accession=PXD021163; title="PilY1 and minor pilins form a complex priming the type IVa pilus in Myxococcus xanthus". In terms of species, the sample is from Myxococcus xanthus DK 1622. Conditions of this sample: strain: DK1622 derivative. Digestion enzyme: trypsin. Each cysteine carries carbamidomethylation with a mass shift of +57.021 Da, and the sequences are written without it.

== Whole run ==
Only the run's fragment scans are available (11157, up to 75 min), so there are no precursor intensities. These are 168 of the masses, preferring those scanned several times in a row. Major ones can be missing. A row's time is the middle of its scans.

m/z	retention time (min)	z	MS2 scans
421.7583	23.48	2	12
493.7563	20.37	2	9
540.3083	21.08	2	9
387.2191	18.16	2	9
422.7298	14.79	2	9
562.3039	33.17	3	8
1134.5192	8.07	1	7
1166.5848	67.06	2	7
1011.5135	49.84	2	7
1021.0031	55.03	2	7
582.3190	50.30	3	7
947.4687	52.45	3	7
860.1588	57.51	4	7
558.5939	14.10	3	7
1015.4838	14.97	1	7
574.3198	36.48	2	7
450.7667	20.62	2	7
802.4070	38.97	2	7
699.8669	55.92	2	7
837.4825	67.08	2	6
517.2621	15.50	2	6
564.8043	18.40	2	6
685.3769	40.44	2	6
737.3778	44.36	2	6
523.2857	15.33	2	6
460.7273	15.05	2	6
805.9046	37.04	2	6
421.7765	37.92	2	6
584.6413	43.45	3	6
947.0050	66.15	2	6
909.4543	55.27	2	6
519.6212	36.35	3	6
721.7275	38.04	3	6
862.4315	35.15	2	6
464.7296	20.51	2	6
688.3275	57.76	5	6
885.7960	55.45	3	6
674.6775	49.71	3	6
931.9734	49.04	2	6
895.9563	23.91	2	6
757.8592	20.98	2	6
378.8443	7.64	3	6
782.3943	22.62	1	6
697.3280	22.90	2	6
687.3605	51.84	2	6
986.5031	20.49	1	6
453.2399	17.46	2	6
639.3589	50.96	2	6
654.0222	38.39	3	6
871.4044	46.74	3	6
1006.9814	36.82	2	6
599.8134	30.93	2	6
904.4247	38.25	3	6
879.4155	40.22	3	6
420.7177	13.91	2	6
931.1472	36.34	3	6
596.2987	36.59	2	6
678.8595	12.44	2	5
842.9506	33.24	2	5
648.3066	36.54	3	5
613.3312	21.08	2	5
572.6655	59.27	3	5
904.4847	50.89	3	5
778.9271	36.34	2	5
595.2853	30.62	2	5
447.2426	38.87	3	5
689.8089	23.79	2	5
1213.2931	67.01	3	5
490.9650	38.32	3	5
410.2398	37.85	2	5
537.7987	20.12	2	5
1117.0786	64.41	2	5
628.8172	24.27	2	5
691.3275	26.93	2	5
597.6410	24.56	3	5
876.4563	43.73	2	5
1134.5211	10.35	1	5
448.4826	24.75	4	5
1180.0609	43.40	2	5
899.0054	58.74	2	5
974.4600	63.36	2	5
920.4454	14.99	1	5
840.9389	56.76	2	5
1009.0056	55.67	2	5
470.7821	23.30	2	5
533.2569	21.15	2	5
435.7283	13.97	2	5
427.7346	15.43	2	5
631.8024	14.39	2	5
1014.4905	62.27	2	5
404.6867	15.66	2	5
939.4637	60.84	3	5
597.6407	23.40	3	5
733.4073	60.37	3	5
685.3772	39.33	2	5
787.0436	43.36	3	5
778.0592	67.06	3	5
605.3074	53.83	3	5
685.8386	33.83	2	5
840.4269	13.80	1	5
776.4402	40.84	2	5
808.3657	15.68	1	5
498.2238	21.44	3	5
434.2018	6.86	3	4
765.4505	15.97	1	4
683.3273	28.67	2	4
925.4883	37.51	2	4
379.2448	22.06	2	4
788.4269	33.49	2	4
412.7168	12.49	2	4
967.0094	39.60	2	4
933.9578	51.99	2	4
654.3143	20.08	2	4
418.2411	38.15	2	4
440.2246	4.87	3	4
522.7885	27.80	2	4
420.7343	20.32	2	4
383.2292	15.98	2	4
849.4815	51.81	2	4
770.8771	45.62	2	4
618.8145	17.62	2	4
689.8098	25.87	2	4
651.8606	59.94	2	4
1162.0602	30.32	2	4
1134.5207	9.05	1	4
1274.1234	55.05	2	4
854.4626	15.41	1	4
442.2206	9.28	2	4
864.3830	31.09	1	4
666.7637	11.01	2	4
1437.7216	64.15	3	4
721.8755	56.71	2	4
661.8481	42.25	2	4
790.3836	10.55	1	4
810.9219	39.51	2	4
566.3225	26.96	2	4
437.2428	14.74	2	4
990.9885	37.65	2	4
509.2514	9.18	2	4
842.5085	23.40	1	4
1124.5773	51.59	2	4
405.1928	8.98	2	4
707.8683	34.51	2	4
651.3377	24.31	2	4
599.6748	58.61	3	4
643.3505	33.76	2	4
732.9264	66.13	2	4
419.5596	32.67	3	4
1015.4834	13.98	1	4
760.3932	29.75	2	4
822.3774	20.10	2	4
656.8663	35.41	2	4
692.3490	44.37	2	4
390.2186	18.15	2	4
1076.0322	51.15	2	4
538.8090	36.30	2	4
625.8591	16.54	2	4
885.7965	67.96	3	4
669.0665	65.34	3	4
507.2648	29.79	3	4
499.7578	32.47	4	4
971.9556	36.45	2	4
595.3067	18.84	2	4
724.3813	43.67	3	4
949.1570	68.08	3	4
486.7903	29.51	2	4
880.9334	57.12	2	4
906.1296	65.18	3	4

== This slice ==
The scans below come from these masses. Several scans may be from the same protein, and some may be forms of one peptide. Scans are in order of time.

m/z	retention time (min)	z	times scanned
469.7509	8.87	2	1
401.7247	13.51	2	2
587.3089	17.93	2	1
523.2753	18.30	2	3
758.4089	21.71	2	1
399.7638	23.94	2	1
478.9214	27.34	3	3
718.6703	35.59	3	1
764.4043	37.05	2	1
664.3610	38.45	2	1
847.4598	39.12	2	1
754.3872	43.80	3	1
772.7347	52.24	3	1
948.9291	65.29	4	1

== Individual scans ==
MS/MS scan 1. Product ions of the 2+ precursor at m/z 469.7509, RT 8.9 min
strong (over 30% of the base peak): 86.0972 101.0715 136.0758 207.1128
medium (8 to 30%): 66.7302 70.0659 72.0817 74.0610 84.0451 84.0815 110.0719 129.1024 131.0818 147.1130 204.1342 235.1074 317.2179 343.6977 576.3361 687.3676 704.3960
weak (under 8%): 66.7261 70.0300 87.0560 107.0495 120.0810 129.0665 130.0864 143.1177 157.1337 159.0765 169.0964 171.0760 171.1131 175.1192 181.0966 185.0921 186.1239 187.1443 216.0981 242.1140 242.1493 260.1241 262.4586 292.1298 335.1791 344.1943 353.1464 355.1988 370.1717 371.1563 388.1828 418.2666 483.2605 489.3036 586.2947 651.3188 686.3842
Fragment matches:
147.11,y1+
204.13,y2+
317.22,y3+
418.27,y4+
489.30,y5+
576.34,y6+
704.40,y7+
235.11,b2+
129.10,y1-H2O+
130.09,y1-NH3+
186.12,y2-H2O+
686.38,y7-H2O+
687.37,y7-NH3+
343.70,y7-H2O++
207.11,a2+
131.08,int SA-CO
143.12,int IG-CO
159.08,int SA
171.11,int IG
216.10,int QS
242.11,int SAT-H2O
260.12,int SAT
292.13,int YQ
388.18,int QSAT
74.06,imm. T
84.05,imm. Q-NH3
84.08,imm. K-NH3
86.10,imm. L/I
101.07,imm. Q
136.08,imm. Y
Assignment: AYQSATIGK
Confidence in the match: near certain
From: Na+/H+ antiporter (MXAN_5112, Q1D257)

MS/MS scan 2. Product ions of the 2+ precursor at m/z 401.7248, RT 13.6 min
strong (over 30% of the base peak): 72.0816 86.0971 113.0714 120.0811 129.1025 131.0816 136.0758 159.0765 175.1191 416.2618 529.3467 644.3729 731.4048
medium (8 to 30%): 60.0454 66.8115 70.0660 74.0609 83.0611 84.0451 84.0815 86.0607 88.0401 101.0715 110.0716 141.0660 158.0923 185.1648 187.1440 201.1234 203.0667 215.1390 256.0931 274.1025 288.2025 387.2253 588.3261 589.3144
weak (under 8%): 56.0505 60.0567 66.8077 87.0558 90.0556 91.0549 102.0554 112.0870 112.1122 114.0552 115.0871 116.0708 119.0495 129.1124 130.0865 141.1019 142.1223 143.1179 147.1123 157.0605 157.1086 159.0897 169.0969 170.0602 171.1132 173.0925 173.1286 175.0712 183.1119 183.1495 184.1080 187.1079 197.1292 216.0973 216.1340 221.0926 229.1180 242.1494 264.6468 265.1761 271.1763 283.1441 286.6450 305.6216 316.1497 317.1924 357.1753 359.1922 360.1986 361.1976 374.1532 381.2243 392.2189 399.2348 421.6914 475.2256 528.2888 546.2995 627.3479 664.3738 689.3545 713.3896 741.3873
Fragment matches:
175.12,y1+
288.20,y2+
416.26,y3+
529.35,y4+
265.18,y4++
644.37,y5+
731.40,y6+
159.08,b2+
274.10,b3+
157.11,y1-H2O+
158.09,y1-NH3+
271.18,y2-NH3+
399.23,y3-NH3+
627.35,y5-NH3+
713.39,y6-H2O+
141.07,b2-H2O+
256.09,b3-H2O+
131.08,a2+
175.07,int SD-CO
201.12,int DL-CO
203.07,int SD
229.12,int DL
242.15,int LQ
316.15,int SDL
357.18,int DLQ
60.05,imm. S
84.05,imm. Q-NH3
86.10,imm. L/I
88.04,imm. D
101.07,imm. Q
112.09,imm. R-NH3
129.11,imm. R
Assignment: ASDLQIR
Confidence in the match: near certain
From: PilH (pilH, O30385)

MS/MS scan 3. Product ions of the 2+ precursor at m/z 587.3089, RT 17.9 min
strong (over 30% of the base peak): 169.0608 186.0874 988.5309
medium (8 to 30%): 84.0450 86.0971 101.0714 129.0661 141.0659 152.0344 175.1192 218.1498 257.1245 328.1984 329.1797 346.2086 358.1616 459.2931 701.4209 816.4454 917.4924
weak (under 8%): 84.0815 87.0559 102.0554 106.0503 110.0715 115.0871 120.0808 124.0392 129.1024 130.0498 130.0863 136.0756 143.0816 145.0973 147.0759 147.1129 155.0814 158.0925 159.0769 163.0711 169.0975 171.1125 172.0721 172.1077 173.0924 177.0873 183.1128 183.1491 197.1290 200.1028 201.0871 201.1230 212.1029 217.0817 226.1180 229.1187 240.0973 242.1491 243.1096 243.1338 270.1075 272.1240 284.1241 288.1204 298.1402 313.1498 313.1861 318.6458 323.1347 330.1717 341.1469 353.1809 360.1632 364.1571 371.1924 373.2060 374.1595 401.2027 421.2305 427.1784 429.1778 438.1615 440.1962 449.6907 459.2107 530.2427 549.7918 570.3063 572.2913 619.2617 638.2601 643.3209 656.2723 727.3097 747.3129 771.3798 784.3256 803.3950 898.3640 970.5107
Fragment matches:
147.11,y1+
218.15,y2+
346.21,y3+
459.29,y4+
701.42,y6+
816.45,y7+
917.49,y8+
988.53,y9+
186.09,b2+
257.12,b3+
129.10,y1-H2O+
130.09,y1-NH3+
201.12,y2-NH3+
328.20,y3-H2O+
329.18,y3-NH3+
549.79,y10-H2O++
169.06,b2-NH3+
240.10,b3-NH3+
341.15,b4-NH3+
158.09,a2+
145.10,int AT-CO
155.08,int AT-H2O
172.11,int QA-CO
173.09,int AT
200.10,int QA
217.08,int TD
229.12,int DI
242.15,int IQ
243.13,int IE
270.11,int ATD-H2O
288.12,int ATD
313.19,int IQA
353.18,int EIQ-H2O
358.16,int DIE
371.19,int EIQ
401.20,int ATDI
459.21,int TDIE
84.05,imm. E-H2O
84.08,imm. K-NH3
86.10,imm. L/I
101.07,imm. Q
102.06,imm. E
Assignment: GQATDIEIQAK
Confidence in the match: near certain
From: ATP-dependent Clp protease proteolytic subunit 1 (clpP1, Q1DAT0) (or a close relative)

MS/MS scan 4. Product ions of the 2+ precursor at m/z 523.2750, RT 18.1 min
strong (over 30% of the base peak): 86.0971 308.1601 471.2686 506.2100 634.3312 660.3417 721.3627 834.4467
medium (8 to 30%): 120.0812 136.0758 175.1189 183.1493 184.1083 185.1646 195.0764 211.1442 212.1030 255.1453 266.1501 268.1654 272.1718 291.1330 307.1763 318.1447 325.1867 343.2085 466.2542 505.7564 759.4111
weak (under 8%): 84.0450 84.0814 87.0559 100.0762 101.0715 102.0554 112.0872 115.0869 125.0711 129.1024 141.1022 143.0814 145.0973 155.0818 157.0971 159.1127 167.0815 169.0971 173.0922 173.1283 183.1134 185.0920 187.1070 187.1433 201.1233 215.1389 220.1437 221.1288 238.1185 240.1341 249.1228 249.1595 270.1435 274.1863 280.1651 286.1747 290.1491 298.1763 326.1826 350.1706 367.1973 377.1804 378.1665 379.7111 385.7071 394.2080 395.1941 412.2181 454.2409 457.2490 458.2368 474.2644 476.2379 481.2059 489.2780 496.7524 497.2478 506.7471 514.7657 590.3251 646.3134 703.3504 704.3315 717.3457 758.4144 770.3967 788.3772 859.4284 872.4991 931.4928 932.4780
Fragment matches:
175.12,y1+
272.17,y2+
343.21,y3+
471.27,y4+
634.33,y5+
721.36,y6+
834.45,y7+
931.49,y8+
466.25,y8++
212.10,b2+
325.19,b3+
412.22,b4+
255.15,y2-NH3+
326.18,y3-NH3+
454.24,y4-NH3+
704.33,y6-NH3+
457.25,y8-H2O++
195.08,b2-NH3+
307.18,b3-H2O+
308.16,b3-NH3+
394.21,b4-H2O+
395.19,b4-NH3+
87.06,a1+
184.11,a2+
514.77,prec-NH3++
141.10,int AP-CO
169.10,int AP
173.13,int LS-CO
183.11,int LS-H2O
183.15,int PL-CO
201.12,int LS
211.14,int PL
280.17,int PLS-H2O
298.18,int PLS
84.05,imm. Q-NH3
86.10,imm. L/I
101.07,imm. Q
112.09,imm. R-NH3
136.08,imm. Y
Assignment: NPLSYQAPR
Confidence in the match: near certain
From: TonB-dependent transporter Oar (oar, P38370)

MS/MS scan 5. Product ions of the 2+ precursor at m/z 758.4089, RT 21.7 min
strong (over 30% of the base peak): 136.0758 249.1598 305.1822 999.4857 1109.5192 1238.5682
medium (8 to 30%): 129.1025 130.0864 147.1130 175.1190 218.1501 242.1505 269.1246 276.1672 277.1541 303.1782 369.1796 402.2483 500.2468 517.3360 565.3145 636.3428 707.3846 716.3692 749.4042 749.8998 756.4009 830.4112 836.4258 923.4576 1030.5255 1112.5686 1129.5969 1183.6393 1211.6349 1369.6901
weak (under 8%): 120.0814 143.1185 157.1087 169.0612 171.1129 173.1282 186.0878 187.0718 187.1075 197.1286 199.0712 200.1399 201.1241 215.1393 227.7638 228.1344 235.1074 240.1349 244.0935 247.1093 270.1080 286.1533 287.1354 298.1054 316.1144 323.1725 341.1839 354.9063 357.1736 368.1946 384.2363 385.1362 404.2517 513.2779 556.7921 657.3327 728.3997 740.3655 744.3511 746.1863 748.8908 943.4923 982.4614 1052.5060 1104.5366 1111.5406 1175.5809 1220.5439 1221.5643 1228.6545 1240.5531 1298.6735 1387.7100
Fragment matches:
147.11,y1+
218.15,y2+
305.18,y3+
404.25,y4+
517.34,y5+
384.24,b3+
513.28,b4+
657.33,b6+
756.40,b7+
999.49,b9+
500.25,b9++
1112.57,b10+
556.79,b10++
1211.63,b11+
1298.67,b12+
129.10,y1-H2O+
130.09,y1-NH3+
200.14,y2-H2O+
201.12,y2-NH3+
982.46,b9-NH3+
1183.64,a11+
749.40,prec-H2O++
749.90,prec-NH3++
Assignment: RVQEGSVQDLVSAK
Confidence in the match: near certain
From: PilH (pilH, O30385)
Another precursor seems to contribute: YIEGESEAAYVQR, charge 2, m/z 757.86; its peaks: y1+ 175.12, b2+ 277.15, y2+ 303.18, y3+ 402.25, y5+ 636.34, y6+ 707.38, y7+ 836.43, y8+ 923.46, y9+ 1052.51, y10+ 1109.52, y11+ 1238.57

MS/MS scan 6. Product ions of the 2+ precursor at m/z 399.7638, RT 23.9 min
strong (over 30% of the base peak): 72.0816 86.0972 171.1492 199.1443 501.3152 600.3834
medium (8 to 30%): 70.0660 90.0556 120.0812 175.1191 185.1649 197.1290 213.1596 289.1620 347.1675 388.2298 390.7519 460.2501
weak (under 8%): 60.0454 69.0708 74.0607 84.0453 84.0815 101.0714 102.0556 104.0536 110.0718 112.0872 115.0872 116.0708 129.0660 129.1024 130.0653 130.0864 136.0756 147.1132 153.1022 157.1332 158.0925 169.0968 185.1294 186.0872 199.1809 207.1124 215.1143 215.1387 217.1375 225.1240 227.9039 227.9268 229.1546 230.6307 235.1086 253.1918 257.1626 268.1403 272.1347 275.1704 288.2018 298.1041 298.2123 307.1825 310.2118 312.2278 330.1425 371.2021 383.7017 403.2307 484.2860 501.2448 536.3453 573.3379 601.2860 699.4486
Fragment matches:
175.12,y1+
289.16,y3+
388.23,y4+
501.32,y5+
600.38,y6+
699.45,y7+
199.14,b2+
298.21,b3+
158.09,y1-NH3+
215.11,y2-NH3+
272.13,y3-NH3+
371.20,y4-NH3+
484.29,y5-NH3+
171.15,a2+
185.16,int VL-CO
213.16,int VL
312.23,int VVL
72.08,imm. V
86.10,imm. L/I
112.09,imm. R-NH3
Assignment: VVVLVGGR
Confidence in the match: near certain
From: PilH (pilH, O30385)

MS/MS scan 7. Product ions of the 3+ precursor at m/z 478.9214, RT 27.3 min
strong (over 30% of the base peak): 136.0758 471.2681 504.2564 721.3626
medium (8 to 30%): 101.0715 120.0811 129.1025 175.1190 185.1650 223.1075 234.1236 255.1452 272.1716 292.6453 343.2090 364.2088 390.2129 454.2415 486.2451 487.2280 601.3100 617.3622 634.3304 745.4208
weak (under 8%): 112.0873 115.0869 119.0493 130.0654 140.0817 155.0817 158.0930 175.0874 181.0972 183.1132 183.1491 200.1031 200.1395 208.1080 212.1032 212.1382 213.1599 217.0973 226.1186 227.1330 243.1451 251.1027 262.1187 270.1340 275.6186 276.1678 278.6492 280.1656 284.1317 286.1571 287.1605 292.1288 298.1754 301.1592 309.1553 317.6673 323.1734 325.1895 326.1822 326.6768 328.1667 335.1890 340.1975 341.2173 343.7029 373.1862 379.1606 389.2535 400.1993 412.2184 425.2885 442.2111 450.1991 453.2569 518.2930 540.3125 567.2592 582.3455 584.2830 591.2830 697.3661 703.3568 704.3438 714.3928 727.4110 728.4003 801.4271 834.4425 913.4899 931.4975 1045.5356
Compared with scan 4, the neutral mass is about 389.21 Da heavier. Recurring here: scan 4's y1+, y2+, y3+, y4+, y5+, y6+, y7+ and y8+. Shifted by that mass: that scan's b2+ to 601.31 (b5+ here), b3+ to 714.39 (b6+ here), b4+ to 801.43 (b7+ here).
Fragment matches:
175.12,y1+
272.17,y2+
343.21,y3+
471.27,y4+
634.33,y5+
317.67,y5++
721.36,y6+
834.44,y7+
931.50,y8+
1045.54,y9+
262.12,b2+
390.21,b3+
504.26,b4+
601.31,b5+
301.16,b5++
714.39,b6+
801.43,b7+
158.09,y1-NH3+
255.15,y2-NH3+
326.18,y3-NH3+
453.26,y4-H2O+
454.24,y4-NH3+
309.16,y5-NH3++
703.36,y6-H2O+
913.49,y8-H2O+
373.19,b3-NH3+
486.25,b4-H2O+
487.23,b4-NH3+
584.28,b5-NH3+
292.65,b5-NH3++
697.37,b6-NH3+
234.12,a2+
200.10,int QA
212.10,int NP
223.11,int SY-CO
243.15,int KN
251.10,int SY
280.17,int PLS-H2O
292.13,int YQ
298.18,int PLS
325.19,int NPL
340.20,int KNP
379.16,int SYQ
412.22,int NPLS
450.20,int SYQA
101.07,imm. Q
112.09,imm. R-NH3
120.08,imm. F
136.08,imm. Y
Assignment: NFKNPLSYQAPR
Confidence in the match: near certain
From: TonB-dependent transporter Oar (oar, P38370)

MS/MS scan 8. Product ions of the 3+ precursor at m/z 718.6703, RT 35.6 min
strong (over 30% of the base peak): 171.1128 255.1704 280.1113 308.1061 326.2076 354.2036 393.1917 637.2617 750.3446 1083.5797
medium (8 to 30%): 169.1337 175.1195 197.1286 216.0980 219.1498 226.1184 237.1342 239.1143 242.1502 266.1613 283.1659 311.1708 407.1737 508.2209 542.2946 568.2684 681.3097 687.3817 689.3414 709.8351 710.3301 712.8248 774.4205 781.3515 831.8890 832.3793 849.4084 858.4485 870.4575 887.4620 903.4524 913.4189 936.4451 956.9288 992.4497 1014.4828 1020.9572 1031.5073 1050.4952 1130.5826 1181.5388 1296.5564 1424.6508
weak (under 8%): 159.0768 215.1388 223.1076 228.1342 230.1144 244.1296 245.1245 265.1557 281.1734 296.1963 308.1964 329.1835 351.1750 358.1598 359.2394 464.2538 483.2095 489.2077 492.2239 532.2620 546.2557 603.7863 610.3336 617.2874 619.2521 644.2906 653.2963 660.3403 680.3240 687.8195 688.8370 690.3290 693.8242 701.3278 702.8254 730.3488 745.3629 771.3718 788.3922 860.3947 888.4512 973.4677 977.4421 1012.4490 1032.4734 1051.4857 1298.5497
Fragment matches:
175.12,y1+
393.19,y3+
508.22,y4+
637.26,y5+
750.34,y6+
849.41,y7+
936.45,y8+
1050.50,y9+
1181.54,y10+
1296.56,y11+
1424.65,y12+
712.82,y12++
781.35,y13++
831.89,y14++
913.42,y15++
956.93,y16++
992.45,y17++
1020.96,y18++
171.11,b2+
242.15,b3+
329.18,b4+
730.35,b7+
858.45,b8+
973.47,b9+
653.30,b12++
702.83,b13++
245.12,y2-NH3+
619.25,y5-H2O+
832.38,y7-NH3+
1032.47,y9-H2O+
1012.45,y18-NH3++
311.17,b4-H2O+
644.29,b12-H2O++
693.82,b13-H2O++
159.08,int AS
216.10,int GAS
239.11,int TH
244.13,int KD
266.16,int HK
358.16,int IED
489.21,int SYTH
Assignment: LGASYTHKDMNSVIEDMSR
Confidence in the match: near certain
From: TonB-dependent transporter Oar (oar, P38370)

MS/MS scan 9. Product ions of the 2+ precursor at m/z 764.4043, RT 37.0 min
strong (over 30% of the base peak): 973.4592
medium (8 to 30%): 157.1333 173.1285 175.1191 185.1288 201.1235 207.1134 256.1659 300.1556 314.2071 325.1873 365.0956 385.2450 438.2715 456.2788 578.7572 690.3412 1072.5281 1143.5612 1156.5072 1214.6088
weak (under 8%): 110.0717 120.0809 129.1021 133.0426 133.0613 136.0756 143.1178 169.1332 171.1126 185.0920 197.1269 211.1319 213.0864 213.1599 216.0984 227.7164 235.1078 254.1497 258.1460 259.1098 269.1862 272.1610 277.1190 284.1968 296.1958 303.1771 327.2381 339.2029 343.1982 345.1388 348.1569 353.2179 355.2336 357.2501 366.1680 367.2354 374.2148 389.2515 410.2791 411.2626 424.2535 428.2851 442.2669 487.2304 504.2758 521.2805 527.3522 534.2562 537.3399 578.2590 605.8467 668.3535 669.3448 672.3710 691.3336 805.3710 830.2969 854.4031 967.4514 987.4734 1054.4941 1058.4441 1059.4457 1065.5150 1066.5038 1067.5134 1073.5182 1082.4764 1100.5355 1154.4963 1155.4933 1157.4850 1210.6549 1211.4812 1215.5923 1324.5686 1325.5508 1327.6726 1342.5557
Fragment matches:
175.12,y1+
389.25,y3+
504.28,y4+
690.34,y6+
805.37,y7+
973.46,y9+
487.23,y9++
1072.53,y10+
1143.56,y11+
1214.61,y12+
1327.67,y13+
201.12,b2+
314.21,b3+
385.25,b4+
456.28,b5+
296.20,b3-H2O+
367.24,b4-H2O+
438.27,b5-H2O+
537.34,b6-H2O+
173.13,a2+
357.25,a4+
428.29,a5+
143.12,int AV-CO
157.13,int LA-CO
169.13,int VP-CO
171.11,int AV
185.13,int LA
197.13,int VP
213.16,int VL
256.17,int LAA
284.20,int VLA
339.20,int AAVP
355.23,int VLAA
Assignment: TVLAAVPADADDITR
Confidence in the match: near certain
From: Dipeptidyl-peptidase (MXAN_2498, Q1D9F6)

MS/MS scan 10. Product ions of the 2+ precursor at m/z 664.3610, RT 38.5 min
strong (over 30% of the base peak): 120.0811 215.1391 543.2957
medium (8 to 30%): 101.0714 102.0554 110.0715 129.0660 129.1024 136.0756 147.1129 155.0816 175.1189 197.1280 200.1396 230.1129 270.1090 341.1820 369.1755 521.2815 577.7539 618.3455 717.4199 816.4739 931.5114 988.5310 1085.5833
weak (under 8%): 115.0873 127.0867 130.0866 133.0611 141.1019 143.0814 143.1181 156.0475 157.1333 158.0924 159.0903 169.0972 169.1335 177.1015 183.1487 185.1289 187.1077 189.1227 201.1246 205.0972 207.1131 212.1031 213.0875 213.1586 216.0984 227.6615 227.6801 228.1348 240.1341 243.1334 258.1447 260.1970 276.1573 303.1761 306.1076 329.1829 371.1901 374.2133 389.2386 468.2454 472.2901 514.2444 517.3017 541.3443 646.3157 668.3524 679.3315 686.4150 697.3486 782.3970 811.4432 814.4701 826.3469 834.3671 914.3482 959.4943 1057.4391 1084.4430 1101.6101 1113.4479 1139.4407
Fragment matches:
147.11,y1+
276.16,y2+
389.24,y3+
517.30,y4+
618.35,y5+
717.42,y6+
816.47,y7+
931.51,y8+
988.53,y9+
1085.58,y10+
543.30,y10++
243.13,b2+
129.10,y1-H2O+
130.09,y1-NH3+
258.14,y2-H2O+
102.06,a1+
215.14,a2+
127.09,int PG-CO
155.08,int PG
201.12,int VT
212.10,int TQ-H2O
230.11,int TQ
270.11,int PGD
329.18,int VTQ
369.18,int PGDV
371.19,int QLE
468.25,int PGDVV
101.07,imm. Q
Assignment: EIPGDVVTQLEK
Confidence in the match: near certain
From: Na+/H+ antiporter (MXAN_5112, Q1D257)

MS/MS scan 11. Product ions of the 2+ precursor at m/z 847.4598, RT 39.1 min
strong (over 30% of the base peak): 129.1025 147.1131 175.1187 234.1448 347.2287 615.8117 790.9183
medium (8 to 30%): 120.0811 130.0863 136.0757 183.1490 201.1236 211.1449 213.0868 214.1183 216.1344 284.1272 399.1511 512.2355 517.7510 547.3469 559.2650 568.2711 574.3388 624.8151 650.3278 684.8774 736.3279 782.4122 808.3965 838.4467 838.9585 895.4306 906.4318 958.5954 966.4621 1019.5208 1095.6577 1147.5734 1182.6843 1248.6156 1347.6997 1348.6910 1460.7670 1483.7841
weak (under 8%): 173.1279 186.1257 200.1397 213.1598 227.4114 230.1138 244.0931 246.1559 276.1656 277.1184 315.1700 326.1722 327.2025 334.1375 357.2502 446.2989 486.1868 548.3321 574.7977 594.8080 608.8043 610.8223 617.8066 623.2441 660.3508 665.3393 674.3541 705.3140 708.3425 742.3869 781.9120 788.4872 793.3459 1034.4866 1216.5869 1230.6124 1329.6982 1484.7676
Fragment matches:
147.11,y1+
234.14,y2+
347.23,y3+
446.30,y4+
547.35,y5+
788.49,y7+
958.60,y9+
1095.66,y10+
548.33,y10++
1182.68,y11+
684.88,y13++
1483.78,y14+
742.39,y14++
790.92,y15++
211.14,b2+
326.17,b3+
512.24,b5+
736.33,b7+
793.35,b8+
906.43,b9+
1019.52,b10+
1147.57,b11+
1248.62,b12+
624.82,b12++
1347.70,b13+
674.35,b13++
1460.77,b14+
129.10,y1-H2O+
130.09,y1-NH3+
216.13,y2-H2O+
781.91,y15-H2O++
782.41,y15-NH3++
1230.61,b12-H2O+
615.81,b12-H2O++
1329.70,b13-H2O+
665.34,b13-H2O++
183.15,a2+
838.45,prec-H2O++
838.96,prec-NH3++
173.13,int TV-CO
201.12,int TV
213.09,int PD
213.16,int VI
230.11,int QT
399.15,int PDAD
486.19,int PDADS
623.24,int PDADSH
Assignment: IPDADSHGLLQTVISK
Confidence in the match: near certain
From: PilH (pilH, O30385)

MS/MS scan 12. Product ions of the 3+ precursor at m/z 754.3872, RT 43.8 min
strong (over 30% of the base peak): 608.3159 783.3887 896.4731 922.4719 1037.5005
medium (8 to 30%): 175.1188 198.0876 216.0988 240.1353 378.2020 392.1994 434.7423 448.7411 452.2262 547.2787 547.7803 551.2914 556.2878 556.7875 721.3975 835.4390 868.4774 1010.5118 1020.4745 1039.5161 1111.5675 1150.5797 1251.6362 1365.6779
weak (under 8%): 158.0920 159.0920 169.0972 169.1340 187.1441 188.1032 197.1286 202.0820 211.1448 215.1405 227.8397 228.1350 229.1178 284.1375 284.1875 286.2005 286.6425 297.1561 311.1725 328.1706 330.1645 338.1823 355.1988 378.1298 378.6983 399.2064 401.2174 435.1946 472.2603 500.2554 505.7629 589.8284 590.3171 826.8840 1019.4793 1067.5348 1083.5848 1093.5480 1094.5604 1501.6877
Fragment matches:
175.12,y1+
338.18,y2+
452.23,y3+
551.29,y4+
608.32,y5+
721.40,y6+
835.44,y7+
922.47,y8+
1037.50,y9+
1150.58,y10+
1251.64,y11+
1365.68,y12+
399.21,b5+
500.26,b6+
783.39,b8+
392.20,b8++
896.47,b9+
448.74,b9++
1010.51,b10+
505.76,b10++
1111.57,b11+
556.29,b11++
435.19,y3-NH3+
1019.48,y9-H2O+
1020.47,y9-NH3+
1093.55,b11-H2O+
547.28,b11-H2O++
547.78,b11-NH3++
158.09,a3+
472.26,a6+
868.48,a9+
187.14,int TI-CO
188.10,int NT-CO
197.13,int TI-H2O
198.09,int NT-H2O
202.08,int SN
215.14,int TI
216.10,int NT
228.14,int IN
229.12,int ID
284.14,int PW
330.16,int TID
159.09,imm. W
556.79,b11++ iso1
1094.56,b11-H2O+ iso1
Assignment: GAGGRTPWINTIDSNIGVNYR
Confidence in the match: near certain
From: TonB-dependent transporter Oar (oar, P38370)

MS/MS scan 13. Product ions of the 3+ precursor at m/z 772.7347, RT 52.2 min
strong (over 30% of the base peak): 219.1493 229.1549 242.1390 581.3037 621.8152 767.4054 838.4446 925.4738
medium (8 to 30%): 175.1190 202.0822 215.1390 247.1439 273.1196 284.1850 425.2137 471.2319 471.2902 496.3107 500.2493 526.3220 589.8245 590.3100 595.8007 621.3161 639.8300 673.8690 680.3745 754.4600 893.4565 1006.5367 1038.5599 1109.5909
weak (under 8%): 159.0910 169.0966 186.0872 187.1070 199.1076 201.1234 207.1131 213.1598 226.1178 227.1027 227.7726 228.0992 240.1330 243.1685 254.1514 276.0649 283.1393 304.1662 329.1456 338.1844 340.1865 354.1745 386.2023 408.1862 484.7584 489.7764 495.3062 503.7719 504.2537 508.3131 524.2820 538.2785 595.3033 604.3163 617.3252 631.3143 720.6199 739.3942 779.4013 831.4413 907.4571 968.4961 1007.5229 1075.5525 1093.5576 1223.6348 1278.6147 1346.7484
Fragment matches:
175.12,y1+
338.18,y2+
425.21,y3+
524.28,y4+
581.30,y5+
680.37,y6+
767.41,y7+
838.44,y8+
925.47,y9+
1038.56,y10+
1109.59,y11+
1223.63,y12+
907.46,y17++
247.14,b2+
304.17,b3+
779.40,b7+
893.46,b8+
1006.54,b9+
503.77,b9++
1093.56,b10+
604.32,b11++
639.83,b12++
408.19,y3-NH3+
1075.55,b10-H2O+
538.28,b10-H2O++
595.30,b11-H2O++
595.80,b11-NH3++
631.31,b12-NH3++
219.15,a2+
169.10,int SV-H2O
186.09,int NA
187.11,int SV
201.12,int IS
202.08,int SN
273.12,int SNA
386.20,int GAKE
Assignment: VFGAKEFNISNALSASVGVSYR
Confidence in the match: near certain
From: TonB-dependent transporter Oar (oar, P38370)

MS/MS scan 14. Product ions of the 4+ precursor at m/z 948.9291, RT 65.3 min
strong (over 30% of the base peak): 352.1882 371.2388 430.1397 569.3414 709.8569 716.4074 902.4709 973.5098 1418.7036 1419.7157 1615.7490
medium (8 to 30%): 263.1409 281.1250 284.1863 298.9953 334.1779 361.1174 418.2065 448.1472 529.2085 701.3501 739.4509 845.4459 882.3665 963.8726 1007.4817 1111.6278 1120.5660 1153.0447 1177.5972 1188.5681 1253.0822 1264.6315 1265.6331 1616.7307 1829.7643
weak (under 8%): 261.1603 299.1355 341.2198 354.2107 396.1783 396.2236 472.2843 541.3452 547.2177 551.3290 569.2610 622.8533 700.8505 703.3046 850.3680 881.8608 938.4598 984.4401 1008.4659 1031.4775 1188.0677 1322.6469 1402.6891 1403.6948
Fragment matches:
371.24,y3+
472.28,y4+
569.34,y5+
716.41,y6+
845.45,y7+
902.47,y8+
973.51,y9+
1120.57,y10+
1177.60,y11+
1264.63,y12+
1418.70,y14+
709.86,y14++
361.12,b3+
448.15,b4+
547.22,b5+
354.21,y3-NH3+
551.33,y5-H2O+
700.85,y14-H2O++
701.35,y14-NH3++
430.14,b4-H2O+
529.21,b5-H2O+
881.86,b16-H2O++
963.87,b17-NH3++
261.16,int FL
299.14,int PGSG
1419.72,y14+ iso1
Assignment: DMNSVIEDMSRDDGNTYFLGNPGSGFAGEFPTPVR
Confidence in the match: very likely
From: TonB-dependent transporter Oar (oar, P38370)

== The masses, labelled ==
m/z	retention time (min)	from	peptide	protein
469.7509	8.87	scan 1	AYQSATIGK	Na+/H+ antiporter (Q1D257)
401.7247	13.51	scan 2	ASDLQIR	pilH
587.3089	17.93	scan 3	GQATDIEIQAK	clpP1 (or a close relative)
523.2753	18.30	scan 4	NPLSYQAPR	oar
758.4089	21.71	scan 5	RVQEGSVQDLVSAK	pilH
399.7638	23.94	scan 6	VVVLVGGR	pilH
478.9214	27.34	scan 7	NFKNPLSYQAPR	oar
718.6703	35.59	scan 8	LGASYTHKDMNSVIEDMSR	oar
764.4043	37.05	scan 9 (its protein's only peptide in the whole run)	TVLAAVPADADDITR	Dipeptidyl-peptidase (Q1D9F6) (rests on one peptide)
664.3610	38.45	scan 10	EIPGDVVTQLEK	Na+/H+ antiporter (Q1D257)
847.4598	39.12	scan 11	IPDADSHGLLQTVISK	pilH
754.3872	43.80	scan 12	GAGGRTPWINTIDSNIGVNYR	oar
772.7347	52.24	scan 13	VFGAKEFNISNALSASVGVSYR	oar
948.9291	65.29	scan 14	DMNSVIEDMSRDDGNTYFLGNPGSGFAGEFPTPVR	oar

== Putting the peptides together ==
- Scans 1 and 10: 2 peptides of Na+/H+ antiporter (MXAN_5112, Q1D257). These scans cover residues 432-443 and 489-497 of its 536 residues.
- Scans 2, 5, 6 and 11: 4 peptides of PilH (pilH, O30385). These scans cover residues 141-147, 218-239 and 276-291 of its 326 residues.
- Scans 4, 7, 8, 12, 13 and 14: 6 peptides of TonB-dependent transporter Oar (oar, P38370). These scans cover residues 782-824, 898-919, 946-966 and 1040-1051 of its 1061 residues.